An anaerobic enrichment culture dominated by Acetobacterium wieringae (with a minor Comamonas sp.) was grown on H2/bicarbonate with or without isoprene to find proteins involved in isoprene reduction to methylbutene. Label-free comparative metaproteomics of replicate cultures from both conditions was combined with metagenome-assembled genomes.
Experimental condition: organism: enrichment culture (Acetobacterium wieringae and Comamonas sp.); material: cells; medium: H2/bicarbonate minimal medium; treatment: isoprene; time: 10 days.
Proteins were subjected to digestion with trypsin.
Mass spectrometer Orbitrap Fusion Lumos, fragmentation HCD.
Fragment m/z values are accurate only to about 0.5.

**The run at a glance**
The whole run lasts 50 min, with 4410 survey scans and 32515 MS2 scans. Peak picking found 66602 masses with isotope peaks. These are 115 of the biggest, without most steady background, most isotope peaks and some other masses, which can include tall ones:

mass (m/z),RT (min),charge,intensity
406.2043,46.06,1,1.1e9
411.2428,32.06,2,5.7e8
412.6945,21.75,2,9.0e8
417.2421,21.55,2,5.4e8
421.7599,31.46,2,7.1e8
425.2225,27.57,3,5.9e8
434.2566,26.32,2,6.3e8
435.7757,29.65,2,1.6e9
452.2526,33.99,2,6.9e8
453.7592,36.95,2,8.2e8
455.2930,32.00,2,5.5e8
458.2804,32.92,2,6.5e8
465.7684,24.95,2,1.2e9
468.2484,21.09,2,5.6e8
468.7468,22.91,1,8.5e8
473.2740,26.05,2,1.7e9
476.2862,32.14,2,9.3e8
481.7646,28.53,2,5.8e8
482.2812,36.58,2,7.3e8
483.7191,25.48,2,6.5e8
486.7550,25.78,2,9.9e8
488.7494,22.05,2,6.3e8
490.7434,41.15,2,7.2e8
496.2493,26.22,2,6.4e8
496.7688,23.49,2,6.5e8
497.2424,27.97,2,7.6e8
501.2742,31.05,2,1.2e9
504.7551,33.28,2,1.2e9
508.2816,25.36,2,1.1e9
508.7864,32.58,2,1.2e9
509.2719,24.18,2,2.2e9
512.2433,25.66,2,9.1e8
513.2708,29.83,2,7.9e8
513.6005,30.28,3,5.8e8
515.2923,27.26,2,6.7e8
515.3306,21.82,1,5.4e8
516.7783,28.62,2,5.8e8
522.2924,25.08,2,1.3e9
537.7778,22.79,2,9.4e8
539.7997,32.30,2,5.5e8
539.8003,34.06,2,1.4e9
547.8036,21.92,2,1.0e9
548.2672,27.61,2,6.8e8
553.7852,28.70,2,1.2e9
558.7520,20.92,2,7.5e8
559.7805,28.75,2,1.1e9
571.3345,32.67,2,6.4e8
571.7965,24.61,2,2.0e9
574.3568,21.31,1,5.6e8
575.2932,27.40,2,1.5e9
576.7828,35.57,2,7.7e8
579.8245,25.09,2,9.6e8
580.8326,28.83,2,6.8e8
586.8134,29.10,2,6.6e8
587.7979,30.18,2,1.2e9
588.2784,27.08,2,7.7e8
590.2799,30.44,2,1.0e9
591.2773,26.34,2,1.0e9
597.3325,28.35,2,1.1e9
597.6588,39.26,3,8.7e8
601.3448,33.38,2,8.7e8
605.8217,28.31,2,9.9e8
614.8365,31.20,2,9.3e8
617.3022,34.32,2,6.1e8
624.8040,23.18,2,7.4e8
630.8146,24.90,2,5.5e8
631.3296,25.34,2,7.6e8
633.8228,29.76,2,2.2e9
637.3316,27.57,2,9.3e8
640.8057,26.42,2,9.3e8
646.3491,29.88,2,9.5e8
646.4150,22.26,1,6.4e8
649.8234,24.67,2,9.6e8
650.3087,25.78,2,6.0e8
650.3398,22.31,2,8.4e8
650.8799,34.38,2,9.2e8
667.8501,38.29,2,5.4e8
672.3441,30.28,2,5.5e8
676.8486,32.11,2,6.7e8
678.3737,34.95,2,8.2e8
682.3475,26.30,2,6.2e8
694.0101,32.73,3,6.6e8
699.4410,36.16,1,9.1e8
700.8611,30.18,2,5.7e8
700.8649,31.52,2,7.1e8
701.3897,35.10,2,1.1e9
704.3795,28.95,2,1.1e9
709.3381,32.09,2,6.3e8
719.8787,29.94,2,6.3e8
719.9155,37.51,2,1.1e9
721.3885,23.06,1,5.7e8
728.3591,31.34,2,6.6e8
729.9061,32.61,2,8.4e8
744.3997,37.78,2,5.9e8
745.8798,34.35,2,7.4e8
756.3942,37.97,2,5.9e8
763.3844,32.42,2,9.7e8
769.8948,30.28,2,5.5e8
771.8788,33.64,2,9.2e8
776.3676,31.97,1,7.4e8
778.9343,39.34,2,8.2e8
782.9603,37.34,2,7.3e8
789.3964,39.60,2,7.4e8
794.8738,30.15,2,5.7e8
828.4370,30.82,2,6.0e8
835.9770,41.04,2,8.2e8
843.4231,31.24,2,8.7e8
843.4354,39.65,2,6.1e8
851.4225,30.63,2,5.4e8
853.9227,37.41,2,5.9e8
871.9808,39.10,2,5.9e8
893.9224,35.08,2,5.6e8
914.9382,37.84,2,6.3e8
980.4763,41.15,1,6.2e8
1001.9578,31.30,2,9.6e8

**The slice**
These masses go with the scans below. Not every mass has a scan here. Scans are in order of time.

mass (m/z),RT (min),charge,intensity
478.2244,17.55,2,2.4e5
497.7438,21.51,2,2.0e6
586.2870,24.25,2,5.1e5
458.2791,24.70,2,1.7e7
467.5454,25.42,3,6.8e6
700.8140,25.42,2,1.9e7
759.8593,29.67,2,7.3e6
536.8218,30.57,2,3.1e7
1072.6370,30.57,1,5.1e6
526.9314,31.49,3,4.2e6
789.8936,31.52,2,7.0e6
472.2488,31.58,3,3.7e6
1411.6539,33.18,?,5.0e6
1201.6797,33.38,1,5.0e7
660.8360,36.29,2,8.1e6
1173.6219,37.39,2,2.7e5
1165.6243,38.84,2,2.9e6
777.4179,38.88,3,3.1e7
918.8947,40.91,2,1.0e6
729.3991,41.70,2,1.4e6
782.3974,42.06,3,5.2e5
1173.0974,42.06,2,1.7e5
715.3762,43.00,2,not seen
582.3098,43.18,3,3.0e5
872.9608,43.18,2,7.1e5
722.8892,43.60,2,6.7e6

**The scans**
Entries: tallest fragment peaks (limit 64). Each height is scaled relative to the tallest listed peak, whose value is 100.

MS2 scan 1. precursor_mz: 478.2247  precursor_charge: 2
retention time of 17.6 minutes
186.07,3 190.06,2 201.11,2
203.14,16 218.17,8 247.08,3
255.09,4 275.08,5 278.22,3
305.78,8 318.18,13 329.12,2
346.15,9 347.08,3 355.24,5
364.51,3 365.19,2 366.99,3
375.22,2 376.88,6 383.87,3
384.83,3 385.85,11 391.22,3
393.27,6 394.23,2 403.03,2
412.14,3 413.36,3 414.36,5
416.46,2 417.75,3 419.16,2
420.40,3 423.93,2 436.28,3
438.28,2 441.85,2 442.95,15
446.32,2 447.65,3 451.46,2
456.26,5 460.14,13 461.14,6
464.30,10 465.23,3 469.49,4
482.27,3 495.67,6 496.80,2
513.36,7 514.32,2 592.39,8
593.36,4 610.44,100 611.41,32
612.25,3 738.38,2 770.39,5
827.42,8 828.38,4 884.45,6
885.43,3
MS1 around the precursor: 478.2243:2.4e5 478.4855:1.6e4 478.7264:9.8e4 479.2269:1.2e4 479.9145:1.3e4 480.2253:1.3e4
First choice: AGGC[Carbamidomethyl]PGTHAK
P(correct): 0.99
Annotation:
610.44 y6
611.41 y6 iso1
442.95 y9++
318.18 a4
385.85 y7++
346.15 b4
305.78 y6++
827.42 y8
218.17 y2
592.39 y6-H2O
513.36 y5
884.45 y9
355.24 y3
770.39 y7
456.26 y4
828.38 y8 iso1
186.07 b3
482.27 b6-H2O
885.43 y9 iso1
201.11 y2-NH3
438.28 y4-H2O
738.38 b8
514.32 y5 iso1

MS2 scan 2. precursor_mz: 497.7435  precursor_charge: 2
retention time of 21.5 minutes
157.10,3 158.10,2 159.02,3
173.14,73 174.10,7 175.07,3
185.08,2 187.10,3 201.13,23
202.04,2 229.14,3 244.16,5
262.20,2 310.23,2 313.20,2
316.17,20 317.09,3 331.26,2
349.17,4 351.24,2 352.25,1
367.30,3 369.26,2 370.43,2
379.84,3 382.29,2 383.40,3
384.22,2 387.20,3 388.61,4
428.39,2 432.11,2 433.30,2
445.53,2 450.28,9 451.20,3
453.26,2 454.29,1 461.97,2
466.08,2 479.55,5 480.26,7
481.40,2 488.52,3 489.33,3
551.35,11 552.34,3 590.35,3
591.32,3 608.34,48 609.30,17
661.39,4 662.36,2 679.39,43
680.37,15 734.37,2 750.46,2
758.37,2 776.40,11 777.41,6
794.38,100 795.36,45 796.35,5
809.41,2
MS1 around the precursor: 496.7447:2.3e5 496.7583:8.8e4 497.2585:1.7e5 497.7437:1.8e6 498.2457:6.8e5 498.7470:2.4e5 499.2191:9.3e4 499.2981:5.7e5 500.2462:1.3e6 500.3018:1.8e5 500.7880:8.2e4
First choice: SLDAGTTSSR
P(correct): 0.99
Annotation:
794.38 y8
173.14 a2
608.34 y6
795.36 y8 iso1
679.39 y7
201.13 b2
316.17 b3
609.30 y6 iso1
680.37 y7 iso1
776.40 y8-H2O
551.35 y5
450.28 y4
244.16 y2-H2O
661.39 y7-H2O
349.17 y3
590.35 y6-H2O
451.20 y4 iso1
157.10 y1-H2O
552.34 y5 iso1
387.20 b4
262.20 y2
433.30 y4-NH3

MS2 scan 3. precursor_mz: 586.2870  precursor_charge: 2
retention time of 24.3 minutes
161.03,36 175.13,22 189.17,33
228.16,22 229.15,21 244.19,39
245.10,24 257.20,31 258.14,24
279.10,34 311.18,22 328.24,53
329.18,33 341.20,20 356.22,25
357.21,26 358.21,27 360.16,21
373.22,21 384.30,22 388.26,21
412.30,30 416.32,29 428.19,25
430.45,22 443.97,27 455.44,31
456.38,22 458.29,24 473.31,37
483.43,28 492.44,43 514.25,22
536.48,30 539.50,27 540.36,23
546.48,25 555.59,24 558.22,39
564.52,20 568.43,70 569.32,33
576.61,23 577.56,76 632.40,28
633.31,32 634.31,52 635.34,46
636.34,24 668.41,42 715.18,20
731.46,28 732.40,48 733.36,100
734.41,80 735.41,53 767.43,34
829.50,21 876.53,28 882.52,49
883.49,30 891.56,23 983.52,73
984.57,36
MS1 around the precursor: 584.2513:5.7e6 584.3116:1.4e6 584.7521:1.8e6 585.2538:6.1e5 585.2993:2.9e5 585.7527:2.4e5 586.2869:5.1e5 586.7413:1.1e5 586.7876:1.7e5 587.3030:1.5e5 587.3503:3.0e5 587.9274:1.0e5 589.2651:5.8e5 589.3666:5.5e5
First choice: GMTDVETYKK
P(correct): 0.99
Annotation:
577.56 precursor-H2O++
983.52 y8
882.52 y7
492.44 y8++
668.41 y5
161.03 a2
984.57 y8 iso1
767.43 y6
189.17 b2
633.31 b6
257.20 y2-H2O
883.49 y7 iso1
539.50 y4
384.30 y6++

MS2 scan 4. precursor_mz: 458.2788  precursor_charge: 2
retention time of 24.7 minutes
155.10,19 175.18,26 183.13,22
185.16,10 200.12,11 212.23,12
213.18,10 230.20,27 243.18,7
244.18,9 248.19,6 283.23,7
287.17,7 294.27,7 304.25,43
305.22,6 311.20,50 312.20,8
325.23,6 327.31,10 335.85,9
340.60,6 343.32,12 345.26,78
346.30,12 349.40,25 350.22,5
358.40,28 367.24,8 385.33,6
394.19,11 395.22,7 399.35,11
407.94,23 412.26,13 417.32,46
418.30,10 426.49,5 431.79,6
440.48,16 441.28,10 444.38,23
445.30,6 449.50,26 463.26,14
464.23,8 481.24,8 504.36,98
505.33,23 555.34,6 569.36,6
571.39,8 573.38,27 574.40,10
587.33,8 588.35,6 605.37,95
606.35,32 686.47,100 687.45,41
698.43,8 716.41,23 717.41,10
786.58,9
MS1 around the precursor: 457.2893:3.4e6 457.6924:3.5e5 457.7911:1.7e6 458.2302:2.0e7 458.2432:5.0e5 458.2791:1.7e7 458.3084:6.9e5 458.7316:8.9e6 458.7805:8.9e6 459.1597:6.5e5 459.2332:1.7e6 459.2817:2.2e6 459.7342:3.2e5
First choice: TKIEVPTK
P(correct): 0.99
Annotation:
686.47 y6
345.26 y3
687.45 y6 iso1
573.38 y5
230.20 b2
449.50 precursor-H2O++
444.38 y4
407.94 y7++
212.23 b2-H2O
343.32 b3
574.40 y5 iso1
571.39 b5
287.17 y5++
445.30 y4 iso1
325.23 b3-H2O
555.34 y5-H2O
248.19 y2

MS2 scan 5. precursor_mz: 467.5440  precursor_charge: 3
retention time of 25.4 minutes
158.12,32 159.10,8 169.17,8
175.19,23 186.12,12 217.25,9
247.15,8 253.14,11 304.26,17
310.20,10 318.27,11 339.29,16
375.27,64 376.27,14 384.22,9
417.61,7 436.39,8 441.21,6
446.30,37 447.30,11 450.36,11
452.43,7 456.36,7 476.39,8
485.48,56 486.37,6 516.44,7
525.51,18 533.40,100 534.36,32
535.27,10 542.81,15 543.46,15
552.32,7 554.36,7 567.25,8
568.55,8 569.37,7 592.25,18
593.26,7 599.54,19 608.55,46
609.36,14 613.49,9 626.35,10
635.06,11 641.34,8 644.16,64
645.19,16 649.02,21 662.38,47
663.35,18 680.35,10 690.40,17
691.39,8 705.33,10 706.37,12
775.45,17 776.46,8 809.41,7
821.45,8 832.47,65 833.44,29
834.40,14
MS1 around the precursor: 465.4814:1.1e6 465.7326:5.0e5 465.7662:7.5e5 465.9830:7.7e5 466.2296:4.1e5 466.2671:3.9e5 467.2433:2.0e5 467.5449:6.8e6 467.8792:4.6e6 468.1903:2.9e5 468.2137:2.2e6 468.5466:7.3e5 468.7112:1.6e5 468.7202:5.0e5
First choice: NAMDHGLESAAER
P(correct): 0.99
Annotation:
533.40 y5
832.47 y8
375.27 y3
644.16 y12++
485.48 y9++
662.38 y6
608.55 y11++
446.30 y4
534.36 y5 iso1
158.12 a2
833.44 y8 iso1
175.19 y1
663.35 y6 iso1
304.26 y2
775.45 y7
542.81 y10++
376.27 y3 iso1
186.12 b2
447.30 y4 iso1
626.35 b6
169.17 b2-NH3
776.46 y7 iso1
552.32 b5-NH3

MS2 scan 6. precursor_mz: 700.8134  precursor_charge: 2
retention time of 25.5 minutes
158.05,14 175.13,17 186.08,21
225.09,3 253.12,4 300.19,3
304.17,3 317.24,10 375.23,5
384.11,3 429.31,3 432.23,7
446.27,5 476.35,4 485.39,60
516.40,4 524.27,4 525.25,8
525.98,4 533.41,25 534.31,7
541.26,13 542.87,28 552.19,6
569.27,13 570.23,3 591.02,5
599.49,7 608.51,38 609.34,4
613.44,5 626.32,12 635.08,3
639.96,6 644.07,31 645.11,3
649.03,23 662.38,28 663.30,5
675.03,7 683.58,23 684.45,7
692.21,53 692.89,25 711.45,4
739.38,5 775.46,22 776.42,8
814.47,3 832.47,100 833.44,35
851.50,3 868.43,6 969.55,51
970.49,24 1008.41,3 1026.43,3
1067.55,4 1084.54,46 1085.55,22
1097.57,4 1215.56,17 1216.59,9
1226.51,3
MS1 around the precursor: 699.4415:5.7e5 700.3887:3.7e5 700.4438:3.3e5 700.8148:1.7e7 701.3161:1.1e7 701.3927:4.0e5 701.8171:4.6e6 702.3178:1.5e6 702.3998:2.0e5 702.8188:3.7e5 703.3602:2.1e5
Same neutral mass as scan 5, at another charge and at about the same time. Shared peaks include scan 5's y5, y6, y7, y8, y9++, y10++, y11++ and y12++.
First choice: NAMDHGLESAAER
P(correct): 0.99
Annotation:
832.47 y8
485.39 y9++
692.21 precursor-H2O++
969.55 y9
1084.54 y10
608.51 y11++
833.44 y8 iso1
644.07 y12++
542.87 y10++
662.38 y6
533.41 y5
970.49 y9 iso1
775.46 y7
1085.55 y10 iso1
186.08 b2
1215.56 y11
175.13 y1
158.05 a2 or y1-NH3
541.26 a5
569.27 b5
626.32 b6
317.24 b3
1216.59 y11 iso1
776.42 y7 iso1
534.31 y5 iso1
432.23 b4
552.19 b5-NH3
868.43 b8
739.38 b7
663.30 y6 iso1
375.23 y3
446.27 y4
1067.55 y10-NH3
711.45 a7
1097.57 b11
1226.51 b12
814.47 y8-H2O
300.19 b3-NH3
570.23 b5 iso1
1026.43 b10
1008.41 b10-H2O
429.31 y4-NH3
304.17 y2
851.50 b8-NH3

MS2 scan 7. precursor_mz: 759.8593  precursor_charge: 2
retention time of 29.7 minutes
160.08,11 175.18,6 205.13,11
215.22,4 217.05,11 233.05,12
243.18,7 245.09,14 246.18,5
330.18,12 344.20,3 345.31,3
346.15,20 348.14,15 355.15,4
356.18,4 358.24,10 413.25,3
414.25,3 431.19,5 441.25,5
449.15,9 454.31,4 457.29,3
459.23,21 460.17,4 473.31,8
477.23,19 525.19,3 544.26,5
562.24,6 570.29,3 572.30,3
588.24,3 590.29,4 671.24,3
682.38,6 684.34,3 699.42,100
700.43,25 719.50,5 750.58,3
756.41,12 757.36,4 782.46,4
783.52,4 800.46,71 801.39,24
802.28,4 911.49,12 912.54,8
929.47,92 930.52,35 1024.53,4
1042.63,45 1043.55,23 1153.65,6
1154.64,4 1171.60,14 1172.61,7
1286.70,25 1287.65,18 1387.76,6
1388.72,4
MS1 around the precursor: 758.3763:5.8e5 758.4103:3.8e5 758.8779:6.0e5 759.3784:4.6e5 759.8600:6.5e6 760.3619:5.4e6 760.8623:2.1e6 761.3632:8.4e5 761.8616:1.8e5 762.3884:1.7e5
First choice: MTDELETPEQVAR
P(correct): 0.99
Annotation:
699.42 y6
929.47 y8
800.46 y7
1042.63 y9
930.52 y8 iso1
1286.70 y11
700.43 y6 iso1
801.39 y7 iso1
1043.55 y9 iso1
459.23 b4-H2O
477.23 b4
1287.65 y11 iso1
348.14 b3
1171.60 y10
330.18 b3-H2O
911.49 y8-H2O
233.05 b2
205.13 a2
449.15 a4
912.54 y8-H2O iso1
473.31 y4
1172.61 y10 iso1
175.18 y1
562.24 a5
682.38 y6-NH3
1153.65 y10-H2O
1387.76 y12
246.18 y2
1388.72 y12 iso1
782.46 y7-H2O
590.29 b5
1024.53 y9-H2O
215.22 b2-H2O
572.30 b5-H2O

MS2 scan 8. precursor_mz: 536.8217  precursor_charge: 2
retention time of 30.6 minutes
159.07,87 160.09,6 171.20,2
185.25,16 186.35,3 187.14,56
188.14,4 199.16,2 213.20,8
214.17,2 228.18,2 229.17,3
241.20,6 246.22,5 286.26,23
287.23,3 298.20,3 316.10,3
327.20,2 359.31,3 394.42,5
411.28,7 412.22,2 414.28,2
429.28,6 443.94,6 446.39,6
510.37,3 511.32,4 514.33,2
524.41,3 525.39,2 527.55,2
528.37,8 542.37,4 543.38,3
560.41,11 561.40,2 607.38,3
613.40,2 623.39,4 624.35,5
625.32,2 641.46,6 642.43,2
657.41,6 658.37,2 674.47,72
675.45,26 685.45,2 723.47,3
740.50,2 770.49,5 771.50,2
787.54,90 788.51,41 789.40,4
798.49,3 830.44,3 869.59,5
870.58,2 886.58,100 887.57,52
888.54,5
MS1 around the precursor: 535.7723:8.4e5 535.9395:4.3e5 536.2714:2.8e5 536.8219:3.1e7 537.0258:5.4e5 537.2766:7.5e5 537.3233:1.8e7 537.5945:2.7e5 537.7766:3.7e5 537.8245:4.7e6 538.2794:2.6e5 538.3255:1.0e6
First choice: SVVLNNSLVK
P(correct): 0.99
Annotation:
886.58 y8
787.54 y7
159.07 a2
674.47 y6
187.14 b2
887.57 y8 iso1
788.51 y7 iso1
675.45 y6 iso1
286.26 b3
560.41 y5
657.41 y6-NH3
446.39 y4
770.49 y7-NH3
246.22 y2
869.59 y8-NH3
542.37 y5-H2O
359.31 y3
229.17 y2-NH3
561.40 y5 iso1
870.58 y8-NH3 iso1
658.37 y6-NH3 iso1
771.50 y7-NH3 iso1

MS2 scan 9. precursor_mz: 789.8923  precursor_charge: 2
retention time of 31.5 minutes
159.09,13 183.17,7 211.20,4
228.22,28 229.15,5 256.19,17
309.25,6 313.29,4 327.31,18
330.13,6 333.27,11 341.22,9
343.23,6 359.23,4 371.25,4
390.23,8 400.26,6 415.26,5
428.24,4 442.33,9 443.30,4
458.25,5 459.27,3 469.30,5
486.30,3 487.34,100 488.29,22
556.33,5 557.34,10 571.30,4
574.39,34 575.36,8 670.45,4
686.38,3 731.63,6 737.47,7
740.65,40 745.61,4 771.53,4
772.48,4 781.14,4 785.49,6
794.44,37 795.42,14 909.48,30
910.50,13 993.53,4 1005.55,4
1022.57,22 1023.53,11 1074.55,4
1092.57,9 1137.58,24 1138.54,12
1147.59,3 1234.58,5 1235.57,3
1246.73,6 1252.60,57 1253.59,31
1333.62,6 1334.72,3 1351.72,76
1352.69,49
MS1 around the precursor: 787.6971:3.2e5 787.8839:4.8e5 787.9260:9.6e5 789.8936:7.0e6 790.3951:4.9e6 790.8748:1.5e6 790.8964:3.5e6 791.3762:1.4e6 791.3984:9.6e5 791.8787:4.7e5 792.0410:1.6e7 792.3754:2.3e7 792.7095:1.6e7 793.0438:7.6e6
First choice: VKVDDLDGYSPGWK
P(correct): 0.99
Annotation:
487.34 y4
1351.72 y12
1252.60 y11
1352.69 y12 iso1
740.65 y13++
794.44 y7
574.39 y5
1253.59 y11 iso1
909.48 y8
228.22 b2
1137.58 y10
488.29 y4 iso1
1022.57 y9
327.31 b3
795.42 y7 iso1
910.50 y8 iso1
159.09 immonium W
1138.54 y10 iso1
333.27 y2
1023.53 y9 iso1
557.34 b5
442.33 b4
1092.57 b10
390.23 y3
575.36 y5 iso1
737.47 y6
1246.73 b12
1333.62 y12-H2O
785.49 b7
309.25 b3-H2O
556.33 y5-H2O
1234.58 y11-H2O
469.30 y4-H2O
670.45 b6
781.14 precursor-H2O++
211.20 b2-NH3
1074.55 b10-H2O

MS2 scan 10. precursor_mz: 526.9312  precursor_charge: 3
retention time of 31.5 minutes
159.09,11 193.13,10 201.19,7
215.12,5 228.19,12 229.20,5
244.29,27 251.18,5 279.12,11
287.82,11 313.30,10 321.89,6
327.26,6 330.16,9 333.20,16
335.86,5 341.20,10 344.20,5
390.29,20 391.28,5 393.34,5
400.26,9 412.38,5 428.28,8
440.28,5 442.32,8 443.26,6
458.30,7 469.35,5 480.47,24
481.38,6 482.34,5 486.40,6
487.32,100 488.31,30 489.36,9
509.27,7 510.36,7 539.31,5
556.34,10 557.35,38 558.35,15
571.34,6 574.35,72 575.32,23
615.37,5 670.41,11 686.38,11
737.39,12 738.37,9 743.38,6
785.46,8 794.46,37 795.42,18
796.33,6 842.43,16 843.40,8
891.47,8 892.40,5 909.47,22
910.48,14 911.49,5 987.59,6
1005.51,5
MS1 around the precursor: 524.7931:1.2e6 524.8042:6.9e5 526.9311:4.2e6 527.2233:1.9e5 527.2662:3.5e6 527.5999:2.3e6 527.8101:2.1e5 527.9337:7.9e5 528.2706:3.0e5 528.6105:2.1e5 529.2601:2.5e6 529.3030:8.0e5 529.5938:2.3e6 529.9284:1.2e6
Same neutral mass as scan 9, at another charge and at about the same time. Shared peaks include that scan's b7, y2, y3, y4, y5, y6, y7 and y8.
First choice: VKVDDLDGYSPGWK
P(correct): 0.99
Annotation:
487.32 y4
574.35 y5
557.35 b5
794.46 y7
488.31 y4 iso1
244.29 y4++
575.32 y5 iso1
909.47 y8
390.29 y3
795.42 y7 iso1
333.20 y2
842.43 b8
558.35 b5 iso1
910.48 y8 iso1
228.19 b2
737.39 y6
279.12 b5++
670.41 b6
287.82 y5++
159.09 immonium W
556.34 y5-H2O
843.40 b8 iso1
891.47 y8-H2O
785.46 b7
442.32 b4
987.59 b9-H2O
327.26 b3
1005.51 b9
393.34 b7++
469.35 y4-H2O
335.86 b6++
391.28 y3 iso1
539.31 b5-H2O

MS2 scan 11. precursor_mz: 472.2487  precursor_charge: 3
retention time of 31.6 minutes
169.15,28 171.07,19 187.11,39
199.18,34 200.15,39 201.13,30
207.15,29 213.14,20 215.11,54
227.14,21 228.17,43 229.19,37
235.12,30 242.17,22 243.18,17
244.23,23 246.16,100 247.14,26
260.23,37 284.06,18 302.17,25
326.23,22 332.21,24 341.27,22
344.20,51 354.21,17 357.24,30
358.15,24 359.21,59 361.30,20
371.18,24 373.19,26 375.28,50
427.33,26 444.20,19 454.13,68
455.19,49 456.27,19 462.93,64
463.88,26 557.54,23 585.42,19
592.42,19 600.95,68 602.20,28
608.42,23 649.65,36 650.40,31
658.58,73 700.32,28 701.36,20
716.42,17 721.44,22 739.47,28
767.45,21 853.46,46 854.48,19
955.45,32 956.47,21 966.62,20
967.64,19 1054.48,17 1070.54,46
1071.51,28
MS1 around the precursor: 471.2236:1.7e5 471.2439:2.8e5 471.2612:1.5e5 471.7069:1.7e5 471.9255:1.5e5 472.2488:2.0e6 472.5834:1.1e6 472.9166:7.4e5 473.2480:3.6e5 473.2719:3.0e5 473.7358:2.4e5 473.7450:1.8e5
First choice: VDSFLNHQLDVK
P(correct): 0.99
Annotation:
246.16 y2
658.58 y11++
600.95 y10++
215.11 b2
853.46 y7
228.17 y2-H2O
187.11 a2
739.47 y6
602.20 y5
427.33 y7++
302.17 b3
557.54 y9++
966.62 y8
361.30 y3
854.48 y7 iso1
585.42 b10++ or y5-NH3
284.06 b3-H2O
1054.48 b9

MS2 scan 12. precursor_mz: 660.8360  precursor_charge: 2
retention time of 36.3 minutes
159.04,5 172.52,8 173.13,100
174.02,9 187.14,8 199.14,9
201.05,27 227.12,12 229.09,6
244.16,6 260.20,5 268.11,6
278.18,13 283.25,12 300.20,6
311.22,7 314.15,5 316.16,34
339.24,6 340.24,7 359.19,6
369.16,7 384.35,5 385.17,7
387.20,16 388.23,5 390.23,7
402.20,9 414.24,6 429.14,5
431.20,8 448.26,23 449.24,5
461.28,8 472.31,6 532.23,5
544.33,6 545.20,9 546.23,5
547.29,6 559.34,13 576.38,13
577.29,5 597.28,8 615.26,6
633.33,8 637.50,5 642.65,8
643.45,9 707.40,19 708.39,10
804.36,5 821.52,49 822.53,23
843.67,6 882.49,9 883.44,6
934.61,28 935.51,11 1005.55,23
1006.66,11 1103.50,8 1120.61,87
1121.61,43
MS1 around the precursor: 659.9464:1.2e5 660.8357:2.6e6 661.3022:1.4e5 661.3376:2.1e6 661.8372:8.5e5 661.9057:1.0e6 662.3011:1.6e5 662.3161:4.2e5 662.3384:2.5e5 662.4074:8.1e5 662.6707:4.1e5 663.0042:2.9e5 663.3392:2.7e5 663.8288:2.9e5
First choice: SIDALNMQGLMK
P(correct): 0.99
Annotation:
173.13 a2
1120.61 y10
821.52 y7
1121.61 y10 iso1
316.16 b3
934.61 y8
201.05 b2
448.26 y4
1005.55 y9
822.53 y7 iso1
707.40 y6
387.20 b4
559.34 y5-NH3
576.38 y5
278.18 y2
935.51 y8 iso1
1006.66 y9 iso1
708.39 y6 iso1
431.20 y4-NH3
1103.50 y10-NH3
597.28 b6-NH3
369.16 b4-H2O
472.31 a5
359.19 a4
388.23 b4 iso1
804.36 y7-NH3
260.20 y2-H2O
577.29 y5 iso1
449.24 y4 iso1

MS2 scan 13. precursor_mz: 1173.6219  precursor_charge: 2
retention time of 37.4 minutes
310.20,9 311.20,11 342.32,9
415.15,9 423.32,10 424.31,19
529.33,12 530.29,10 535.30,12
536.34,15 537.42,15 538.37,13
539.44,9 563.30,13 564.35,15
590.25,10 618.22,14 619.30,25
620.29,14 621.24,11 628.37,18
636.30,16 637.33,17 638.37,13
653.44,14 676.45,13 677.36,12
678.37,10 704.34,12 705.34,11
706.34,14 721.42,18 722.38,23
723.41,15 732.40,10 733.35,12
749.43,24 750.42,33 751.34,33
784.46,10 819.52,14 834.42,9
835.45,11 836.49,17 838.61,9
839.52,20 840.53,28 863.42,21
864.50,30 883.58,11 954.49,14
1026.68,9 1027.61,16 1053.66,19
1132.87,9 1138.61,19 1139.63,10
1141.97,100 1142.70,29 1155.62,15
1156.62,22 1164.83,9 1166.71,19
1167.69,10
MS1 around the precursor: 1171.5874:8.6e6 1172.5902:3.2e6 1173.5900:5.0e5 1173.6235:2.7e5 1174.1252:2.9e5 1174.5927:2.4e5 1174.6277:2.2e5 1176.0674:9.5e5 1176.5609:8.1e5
First choice: LRDQDGVVAVIGGTLSGETLAM[Oxidation]K
P(correct): 0.90
Annotation:
1053.66 b10
1166.71 b11
628.37 b5
954.49 b9
883.58 b8
835.45 y8-NH3
784.46 b7
1167.69 b11 iso1
834.42 y8-H2O
1164.83 precursor-H2O++

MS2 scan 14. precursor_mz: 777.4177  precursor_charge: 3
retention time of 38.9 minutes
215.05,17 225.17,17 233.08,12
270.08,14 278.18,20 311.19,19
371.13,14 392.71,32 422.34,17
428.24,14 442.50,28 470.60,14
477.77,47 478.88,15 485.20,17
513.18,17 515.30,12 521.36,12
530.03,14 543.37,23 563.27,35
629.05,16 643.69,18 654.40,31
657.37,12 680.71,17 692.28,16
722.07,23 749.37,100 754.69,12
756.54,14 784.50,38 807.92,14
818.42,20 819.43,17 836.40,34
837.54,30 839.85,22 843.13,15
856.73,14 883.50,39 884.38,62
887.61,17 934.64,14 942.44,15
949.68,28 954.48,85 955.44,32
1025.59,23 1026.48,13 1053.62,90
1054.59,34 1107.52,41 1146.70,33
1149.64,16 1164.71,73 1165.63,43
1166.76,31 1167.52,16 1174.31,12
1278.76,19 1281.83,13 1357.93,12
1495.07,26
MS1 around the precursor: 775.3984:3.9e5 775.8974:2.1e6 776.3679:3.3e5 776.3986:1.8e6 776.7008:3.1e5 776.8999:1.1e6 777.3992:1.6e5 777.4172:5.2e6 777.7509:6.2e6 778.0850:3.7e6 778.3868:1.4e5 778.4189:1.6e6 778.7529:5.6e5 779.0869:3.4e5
Against scan 13, the neutral mass is about 16.00 Da lighter. The peaks in common include scan 13's b7, b8, b9 and b10.
First choice: LRDQDGVVAVIGGTLSGETLAMK
P(correct): 0.99
Annotation:
749.37 y7
1053.62 b10
954.48 b9
1164.71 y12
884.38 b18++
477.77 b9++
1165.63 y12 iso1
1107.52 y11
883.50 b8
784.50 b7
563.27 y5
836.40 y8
1054.59 b10 iso1
392.71 b7++
955.44 b9 iso1
949.68 y9
442.50 b8++
1025.59 a10
278.18 y2
818.42 y8-H2O
513.18 b4
692.28 y6
843.13 y18-H2O++
270.08 b2
756.54 a7
657.37 a6

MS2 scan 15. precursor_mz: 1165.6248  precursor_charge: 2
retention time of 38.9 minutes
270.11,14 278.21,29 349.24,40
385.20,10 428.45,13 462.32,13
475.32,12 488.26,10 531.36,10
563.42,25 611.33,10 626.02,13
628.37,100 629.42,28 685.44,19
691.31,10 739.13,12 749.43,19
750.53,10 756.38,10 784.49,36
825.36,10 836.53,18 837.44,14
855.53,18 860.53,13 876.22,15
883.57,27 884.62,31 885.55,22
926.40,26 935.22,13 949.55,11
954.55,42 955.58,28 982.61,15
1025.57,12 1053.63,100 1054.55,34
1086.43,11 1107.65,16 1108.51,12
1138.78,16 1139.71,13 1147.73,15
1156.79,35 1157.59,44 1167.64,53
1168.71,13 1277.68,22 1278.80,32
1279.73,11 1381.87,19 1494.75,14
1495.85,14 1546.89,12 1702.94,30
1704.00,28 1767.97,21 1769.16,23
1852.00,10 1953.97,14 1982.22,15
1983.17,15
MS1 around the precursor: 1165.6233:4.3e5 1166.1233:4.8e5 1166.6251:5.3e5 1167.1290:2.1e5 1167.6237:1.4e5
The same neutral mass as scan 14, in a different charge state and at about the same time. Shared peaks include that scan's b10, b18++, y2, y5, y7, y8, y9 and y11.
First choice: LRDQDGVVAVIGGTLSGETLAMK
P(correct): 0.99
Annotation:
628.37 b5
1053.63 b10
1157.59 precursor-NH3++
954.55 b9
349.24 y3
784.49 b7
1156.79 precursor-H2O++
1054.55 b10 iso1
884.62 b18++
1702.94 y18
278.21 y2
1704.00 y18 iso1
629.42 b5 iso1
955.58 b9 iso1
883.57 b8
563.42 y5
1769.16 b18 iso1
1277.68 y13
1767.97 b18
685.44 b6
749.43 y7
1381.87 b14
855.53 a8
836.53 y8
1107.65 y11
1983.17 b20 iso1
1982.22 b20
1495.85 b15 iso1
1494.75 b15
270.11 b2
935.22 b19++
462.32 y4
1546.89 y16
1025.57 a10
1108.51 y11 iso1
949.55 y9
750.53 y7 iso1
385.20 b3
1852.00 b19-NH3
611.33 b5-NH3
756.38 a7

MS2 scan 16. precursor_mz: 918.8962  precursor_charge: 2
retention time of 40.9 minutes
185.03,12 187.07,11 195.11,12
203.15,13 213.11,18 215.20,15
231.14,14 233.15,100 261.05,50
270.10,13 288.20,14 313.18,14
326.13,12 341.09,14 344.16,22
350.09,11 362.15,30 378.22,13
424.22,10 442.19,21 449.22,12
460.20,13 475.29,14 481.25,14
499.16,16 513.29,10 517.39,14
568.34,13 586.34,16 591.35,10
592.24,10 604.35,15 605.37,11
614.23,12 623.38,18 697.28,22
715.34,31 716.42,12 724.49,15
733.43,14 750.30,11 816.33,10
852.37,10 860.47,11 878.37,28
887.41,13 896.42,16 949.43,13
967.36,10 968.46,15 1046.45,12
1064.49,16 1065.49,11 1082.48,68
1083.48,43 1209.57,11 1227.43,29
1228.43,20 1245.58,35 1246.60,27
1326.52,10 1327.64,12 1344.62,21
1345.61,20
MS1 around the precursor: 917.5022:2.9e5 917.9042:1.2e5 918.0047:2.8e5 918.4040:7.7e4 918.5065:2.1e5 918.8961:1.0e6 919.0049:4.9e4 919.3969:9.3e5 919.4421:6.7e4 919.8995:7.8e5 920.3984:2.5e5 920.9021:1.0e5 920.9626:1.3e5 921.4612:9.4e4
First choice: ETGATGSEYADYVMETL
P(correct): 0.99
Annotation:
233.15 y2
1082.48 b11
1083.48 b11 iso1
1245.58 b12
715.34 b8-H2O
362.15 y3
1227.43 b12-H2O
878.37 b9-H2O
1246.60 b12 iso1
442.19 b5-H2O
1344.62 b13
1345.61 b13 iso1
1228.43 b12-H2O iso1
213.11 b2-H2O
896.42 b9
1064.49 b11-H2O
586.34 b7-H2O
215.20 y2-H2O
604.35 b7
517.39 b6
288.20 b3
475.29 y4-H2O
231.14 b2
733.43 b8
203.15 a2
270.10 b3-H2O
949.43 b10-H2O
460.20 b5
716.42 b8-H2O iso1
1065.49 b11-H2O iso1
592.24 y5
1326.52 b13-H2O
967.36 b10

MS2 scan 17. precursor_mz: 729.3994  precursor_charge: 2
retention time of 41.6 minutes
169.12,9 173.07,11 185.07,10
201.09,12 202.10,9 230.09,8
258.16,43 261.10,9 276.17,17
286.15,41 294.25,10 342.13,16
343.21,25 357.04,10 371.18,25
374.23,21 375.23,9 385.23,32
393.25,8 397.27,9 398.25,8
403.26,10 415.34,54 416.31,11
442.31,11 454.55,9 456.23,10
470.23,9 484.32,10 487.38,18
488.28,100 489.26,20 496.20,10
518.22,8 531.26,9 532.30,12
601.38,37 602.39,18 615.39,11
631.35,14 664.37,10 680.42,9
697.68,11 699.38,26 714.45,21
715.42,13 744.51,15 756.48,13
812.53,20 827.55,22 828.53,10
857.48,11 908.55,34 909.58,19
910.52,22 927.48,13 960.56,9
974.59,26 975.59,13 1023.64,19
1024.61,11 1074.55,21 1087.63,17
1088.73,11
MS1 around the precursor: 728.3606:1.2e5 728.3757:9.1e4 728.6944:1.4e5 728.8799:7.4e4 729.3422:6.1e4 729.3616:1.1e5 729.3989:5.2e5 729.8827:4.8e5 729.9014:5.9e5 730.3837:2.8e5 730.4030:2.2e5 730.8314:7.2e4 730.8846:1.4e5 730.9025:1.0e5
First choice: AADIIM[Oxidation]ILLPDEK
P(correct): 0.99
Annotation:
488.28 y4
258.16 b3
601.38 y5
974.59 y8
343.21 a4
371.18 b4
827.55 y7
714.45 y6
374.23 y3-NH3
489.26 y4 iso1
602.39 y5 iso1
276.17 y2
1087.63 y9
744.51 b7
631.35 b6
715.42 y6 iso1
975.59 y8 iso1
1088.73 y9 iso1
857.48 b8
484.32 b5
456.23 a5
828.53 y7 iso1
470.23 y4-H2O
230.09 a3

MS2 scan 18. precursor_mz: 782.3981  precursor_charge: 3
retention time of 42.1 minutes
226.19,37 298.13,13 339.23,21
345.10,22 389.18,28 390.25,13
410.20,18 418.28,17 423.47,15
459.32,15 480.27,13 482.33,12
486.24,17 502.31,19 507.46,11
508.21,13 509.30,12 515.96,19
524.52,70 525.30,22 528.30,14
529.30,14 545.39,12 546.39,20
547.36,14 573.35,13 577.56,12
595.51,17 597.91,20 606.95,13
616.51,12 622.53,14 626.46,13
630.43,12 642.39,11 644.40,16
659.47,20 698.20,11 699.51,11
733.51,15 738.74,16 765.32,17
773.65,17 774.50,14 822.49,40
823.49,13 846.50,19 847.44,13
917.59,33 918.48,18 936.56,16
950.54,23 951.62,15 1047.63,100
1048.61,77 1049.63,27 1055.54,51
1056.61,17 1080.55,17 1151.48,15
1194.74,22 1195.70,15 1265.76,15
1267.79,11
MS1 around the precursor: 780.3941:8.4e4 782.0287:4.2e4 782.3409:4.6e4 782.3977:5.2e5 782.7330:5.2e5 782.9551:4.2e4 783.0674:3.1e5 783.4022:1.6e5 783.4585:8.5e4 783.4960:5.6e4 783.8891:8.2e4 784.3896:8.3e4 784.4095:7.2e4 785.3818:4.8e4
First choice: TDQYPQLAYAFPQYIQGLTK
P(correct): 0.99
Annotation:
1047.63 y9
1048.61 y9 iso1
524.52 y9++
822.49 y7
917.59 b8
950.54 y8
345.10 b3
1194.74 y10
546.39 y5
597.91 y10++
659.47 y6
846.50 b7
918.48 b8 iso1
1080.55 b9
418.28 y4
1265.76 y11
951.62 y8 iso1
733.51 b6
1195.70 y10 iso1
480.27 a4
847.44 b7 iso1
508.21 b4
823.49 y7 iso1

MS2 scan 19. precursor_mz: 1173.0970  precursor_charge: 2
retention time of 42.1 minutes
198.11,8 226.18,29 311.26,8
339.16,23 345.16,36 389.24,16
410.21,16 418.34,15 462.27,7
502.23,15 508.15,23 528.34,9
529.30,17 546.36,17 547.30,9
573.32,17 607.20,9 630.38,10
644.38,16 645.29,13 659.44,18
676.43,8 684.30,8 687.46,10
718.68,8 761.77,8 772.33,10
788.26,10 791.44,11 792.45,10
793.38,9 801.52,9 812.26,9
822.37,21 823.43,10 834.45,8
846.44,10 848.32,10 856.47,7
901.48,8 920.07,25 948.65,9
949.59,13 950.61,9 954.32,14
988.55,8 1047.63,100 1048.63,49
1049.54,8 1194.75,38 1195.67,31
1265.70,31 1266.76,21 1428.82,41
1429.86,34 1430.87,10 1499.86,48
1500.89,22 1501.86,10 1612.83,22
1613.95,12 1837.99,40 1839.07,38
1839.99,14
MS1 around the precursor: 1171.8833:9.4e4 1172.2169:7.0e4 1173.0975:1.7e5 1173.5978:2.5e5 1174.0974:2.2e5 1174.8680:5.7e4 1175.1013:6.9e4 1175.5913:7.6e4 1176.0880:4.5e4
The same neutral mass as scan 18, at another charge and at about the same time. Shared peaks include that scan's b7, y4, y5, y6, y7, y9, y10 and y11.
First choice: TDQYPQLAYAFPQYIQGLTK
P(correct): 0.99
Annotation:
1047.63 y9
1048.63 y9 iso1
1499.86 y13
1428.82 y12
1837.99 y16
1839.07 y16 iso1
1194.75 y10
345.16 b3
1429.86 y12 iso1
1195.67 y10 iso1
1265.70 y11
508.15 b4
1612.83 y14
1500.89 y13 iso1
822.37 y7
1266.76 y11 iso1
659.44 y6
529.30 y5-NH3
546.36 y5
418.34 y4
1613.95 y14 iso1
823.43 y7 iso1
846.44 b7
528.34 y5-H2O

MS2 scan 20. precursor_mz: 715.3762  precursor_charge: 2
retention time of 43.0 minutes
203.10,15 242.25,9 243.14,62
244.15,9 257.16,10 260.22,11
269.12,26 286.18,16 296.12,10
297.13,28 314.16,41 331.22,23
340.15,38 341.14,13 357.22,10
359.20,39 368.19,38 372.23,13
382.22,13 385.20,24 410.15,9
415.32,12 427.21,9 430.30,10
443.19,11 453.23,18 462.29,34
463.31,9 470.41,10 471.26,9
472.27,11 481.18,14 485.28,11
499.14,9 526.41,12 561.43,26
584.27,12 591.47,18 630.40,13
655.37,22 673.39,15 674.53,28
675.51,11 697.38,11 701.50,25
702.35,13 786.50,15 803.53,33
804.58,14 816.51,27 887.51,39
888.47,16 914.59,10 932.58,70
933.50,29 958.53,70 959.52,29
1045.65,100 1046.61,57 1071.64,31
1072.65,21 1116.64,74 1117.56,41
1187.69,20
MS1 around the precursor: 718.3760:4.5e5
First choice: MVQIAADAAEAAIR
P(correct): 0.99
Annotation:
958.53 y10
887.51 y9
359.20 b3 or y3
1071.64 y11
959.52 y10 iso1
816.51 y8
701.50 y7
331.22 a3
1072.65 y11 iso1
888.47 y9 iso1
203.10 a2
702.35 y7 iso1
630.40 y6
526.41 b5-NH3
472.27 b4
430.30 y4

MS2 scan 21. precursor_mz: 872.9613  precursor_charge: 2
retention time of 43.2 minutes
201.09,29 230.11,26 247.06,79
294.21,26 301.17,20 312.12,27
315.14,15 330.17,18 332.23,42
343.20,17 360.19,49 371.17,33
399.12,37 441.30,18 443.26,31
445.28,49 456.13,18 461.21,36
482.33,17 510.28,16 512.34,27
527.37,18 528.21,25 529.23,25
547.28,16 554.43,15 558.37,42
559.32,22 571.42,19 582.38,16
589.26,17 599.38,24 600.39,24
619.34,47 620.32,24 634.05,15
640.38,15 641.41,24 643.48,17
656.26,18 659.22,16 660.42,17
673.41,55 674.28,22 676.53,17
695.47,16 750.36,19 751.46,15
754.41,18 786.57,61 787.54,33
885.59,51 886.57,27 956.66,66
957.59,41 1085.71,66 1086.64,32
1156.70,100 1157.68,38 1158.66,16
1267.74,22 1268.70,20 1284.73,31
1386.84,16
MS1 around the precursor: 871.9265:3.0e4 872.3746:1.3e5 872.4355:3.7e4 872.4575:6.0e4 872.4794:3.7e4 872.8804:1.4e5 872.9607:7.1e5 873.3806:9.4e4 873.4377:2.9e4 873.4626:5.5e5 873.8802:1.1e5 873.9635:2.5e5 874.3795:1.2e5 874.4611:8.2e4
First choice: MDLTQAEAVIDIINAK
P(correct): 0.99
Annotation:
1156.70 y11
247.06 b2
1085.71 y10
956.66 y9
786.57 y7
673.41 y6
885.59 y8
360.19 b3
445.28 y4
558.37 y5
332.23 y3 or a3
957.59 y9 iso1
1157.68 y11 iso1
461.21 b4
787.54 y7 iso1
1086.64 y10 iso1
1284.73 y12
443.26 b4-H2O or y8++
201.09 y2-NH3
886.57 y8 iso1
230.11 b2-NH3
674.28 y6 iso1
1267.74 y12-NH3
1268.70 y12-NH3 iso1
571.42 b5-H2O
660.42 b6
589.26 b5
343.20 b3-NH3
315.14 y3-NH3
634.05 y12-H2O++

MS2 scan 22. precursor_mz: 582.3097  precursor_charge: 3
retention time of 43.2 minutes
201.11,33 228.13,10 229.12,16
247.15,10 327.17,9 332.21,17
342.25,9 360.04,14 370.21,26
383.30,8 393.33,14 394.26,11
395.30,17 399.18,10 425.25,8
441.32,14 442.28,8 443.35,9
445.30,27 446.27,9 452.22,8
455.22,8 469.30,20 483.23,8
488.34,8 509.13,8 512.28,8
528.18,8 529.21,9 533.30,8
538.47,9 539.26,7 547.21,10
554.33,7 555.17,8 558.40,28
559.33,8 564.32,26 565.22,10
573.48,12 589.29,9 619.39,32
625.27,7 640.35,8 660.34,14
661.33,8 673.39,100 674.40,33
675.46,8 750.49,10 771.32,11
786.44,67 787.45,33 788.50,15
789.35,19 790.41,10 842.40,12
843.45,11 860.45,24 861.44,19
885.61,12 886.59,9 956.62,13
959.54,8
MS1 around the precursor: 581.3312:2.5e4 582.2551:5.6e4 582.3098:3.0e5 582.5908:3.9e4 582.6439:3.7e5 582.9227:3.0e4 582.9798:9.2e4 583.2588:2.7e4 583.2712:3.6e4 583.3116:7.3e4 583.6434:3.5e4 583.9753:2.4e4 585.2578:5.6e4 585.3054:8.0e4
Same neutral mass as scan 21, at another charge and at about the same time. Shared peaks include scan 21's b5, b6, y4, y5, y6, y7, y8 and y9.
First choice: MDLTQAEAVIDIINAK
P(correct): 0.99
Annotation:
673.39 y6
786.44 y7
674.40 y6 iso1
787.45 y7 iso1
201.11 y2-NH3
558.40 y5
445.30 y4
860.45 b8
789.35 b7
332.21 y3
229.12 b2-H2O
660.34 b6
956.62 y9
885.61 y8
842.40 b8-H2O
771.32 b7-H2O
790.41 b7 iso1
247.15 b2
443.35 y8++
589.29 b5
446.27 y4 iso1
886.59 y8 iso1
661.33 b6 iso1
959.54 b9
559.33 y5 iso1

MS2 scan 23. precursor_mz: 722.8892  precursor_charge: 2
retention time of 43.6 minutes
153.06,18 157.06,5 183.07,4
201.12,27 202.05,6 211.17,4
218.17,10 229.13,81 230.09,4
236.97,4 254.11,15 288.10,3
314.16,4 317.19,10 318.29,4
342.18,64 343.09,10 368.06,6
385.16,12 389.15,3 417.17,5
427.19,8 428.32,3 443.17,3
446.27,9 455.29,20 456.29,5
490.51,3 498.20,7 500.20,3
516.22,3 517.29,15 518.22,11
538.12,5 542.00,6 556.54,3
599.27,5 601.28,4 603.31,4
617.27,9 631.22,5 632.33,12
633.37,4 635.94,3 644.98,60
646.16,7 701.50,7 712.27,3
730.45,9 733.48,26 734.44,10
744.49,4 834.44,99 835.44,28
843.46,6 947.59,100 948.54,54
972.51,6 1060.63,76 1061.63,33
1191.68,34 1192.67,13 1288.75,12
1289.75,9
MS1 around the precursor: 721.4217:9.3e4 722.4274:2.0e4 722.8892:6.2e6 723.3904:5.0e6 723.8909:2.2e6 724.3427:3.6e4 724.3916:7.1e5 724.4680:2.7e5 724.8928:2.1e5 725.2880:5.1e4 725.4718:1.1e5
First choice: [Carbamyl]-IPMIITTDAEVAK
P(correct): 0.80
Annotation:
947.59 y9
834.44 y8
1060.63 y10
644.98 y12++
948.54 y9 iso1
1191.68 y11
1061.63 y10 iso1
835.44 y8 iso1
201.12 y2-NH3
733.48 y7
517.29 y5
254.11 b2
1192.67 y11 iso1
632.33 y6
1288.75 y12
385.16 b3
317.19 y3
734.44 y7 iso1
218.17 y2
1289.75 y12 iso1
446.27 y4
498.20 b4
157.06 b1
633.37 y6 iso1
500.20 y5-NH3

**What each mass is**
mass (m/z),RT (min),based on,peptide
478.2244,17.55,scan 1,AGGC[Carbamidomethyl]PGTHAK
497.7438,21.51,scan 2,SLDAGTTSSR
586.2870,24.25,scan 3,GMTDVETYKK
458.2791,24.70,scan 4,TKIEVPTK
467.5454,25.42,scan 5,NAMDHGLESAAER
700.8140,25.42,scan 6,NAMDHGLESAAER
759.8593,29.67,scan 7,MTDELETPEQVAR
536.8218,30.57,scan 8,SVVLNNSLVK
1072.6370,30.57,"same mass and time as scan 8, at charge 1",SVVLNNSLVK
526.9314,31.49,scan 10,VKVDDLDGYSPGWK
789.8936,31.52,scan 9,VKVDDLDGYSPGWK
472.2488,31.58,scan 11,VDSFLNHQLDVK
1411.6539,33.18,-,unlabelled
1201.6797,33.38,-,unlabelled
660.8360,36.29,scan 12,SIDALNMQGLMK
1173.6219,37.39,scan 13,LRDQDGVVAVIGGTLSGETLAM[Oxidation]K
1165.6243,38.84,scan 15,LRDQDGVVAVIGGTLSGETLAMK
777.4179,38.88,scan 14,LRDQDGVVAVIGGTLSGETLAMK
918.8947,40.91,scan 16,ETGATGSEYADYVMETL
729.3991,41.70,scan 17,AADIIM[Oxidation]ILLPDEK
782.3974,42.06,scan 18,TDQYPQLAYAFPQYIQGLTK
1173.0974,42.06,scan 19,TDQYPQLAYAFPQYIQGLTK
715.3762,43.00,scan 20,MVQIAADAAEAAIR
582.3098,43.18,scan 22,MDLTQAEAVIDIINAK
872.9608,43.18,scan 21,MDLTQAEAVIDIINAK
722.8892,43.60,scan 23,[Carbamyl]-IPMIITTDAEVAK (uncertain)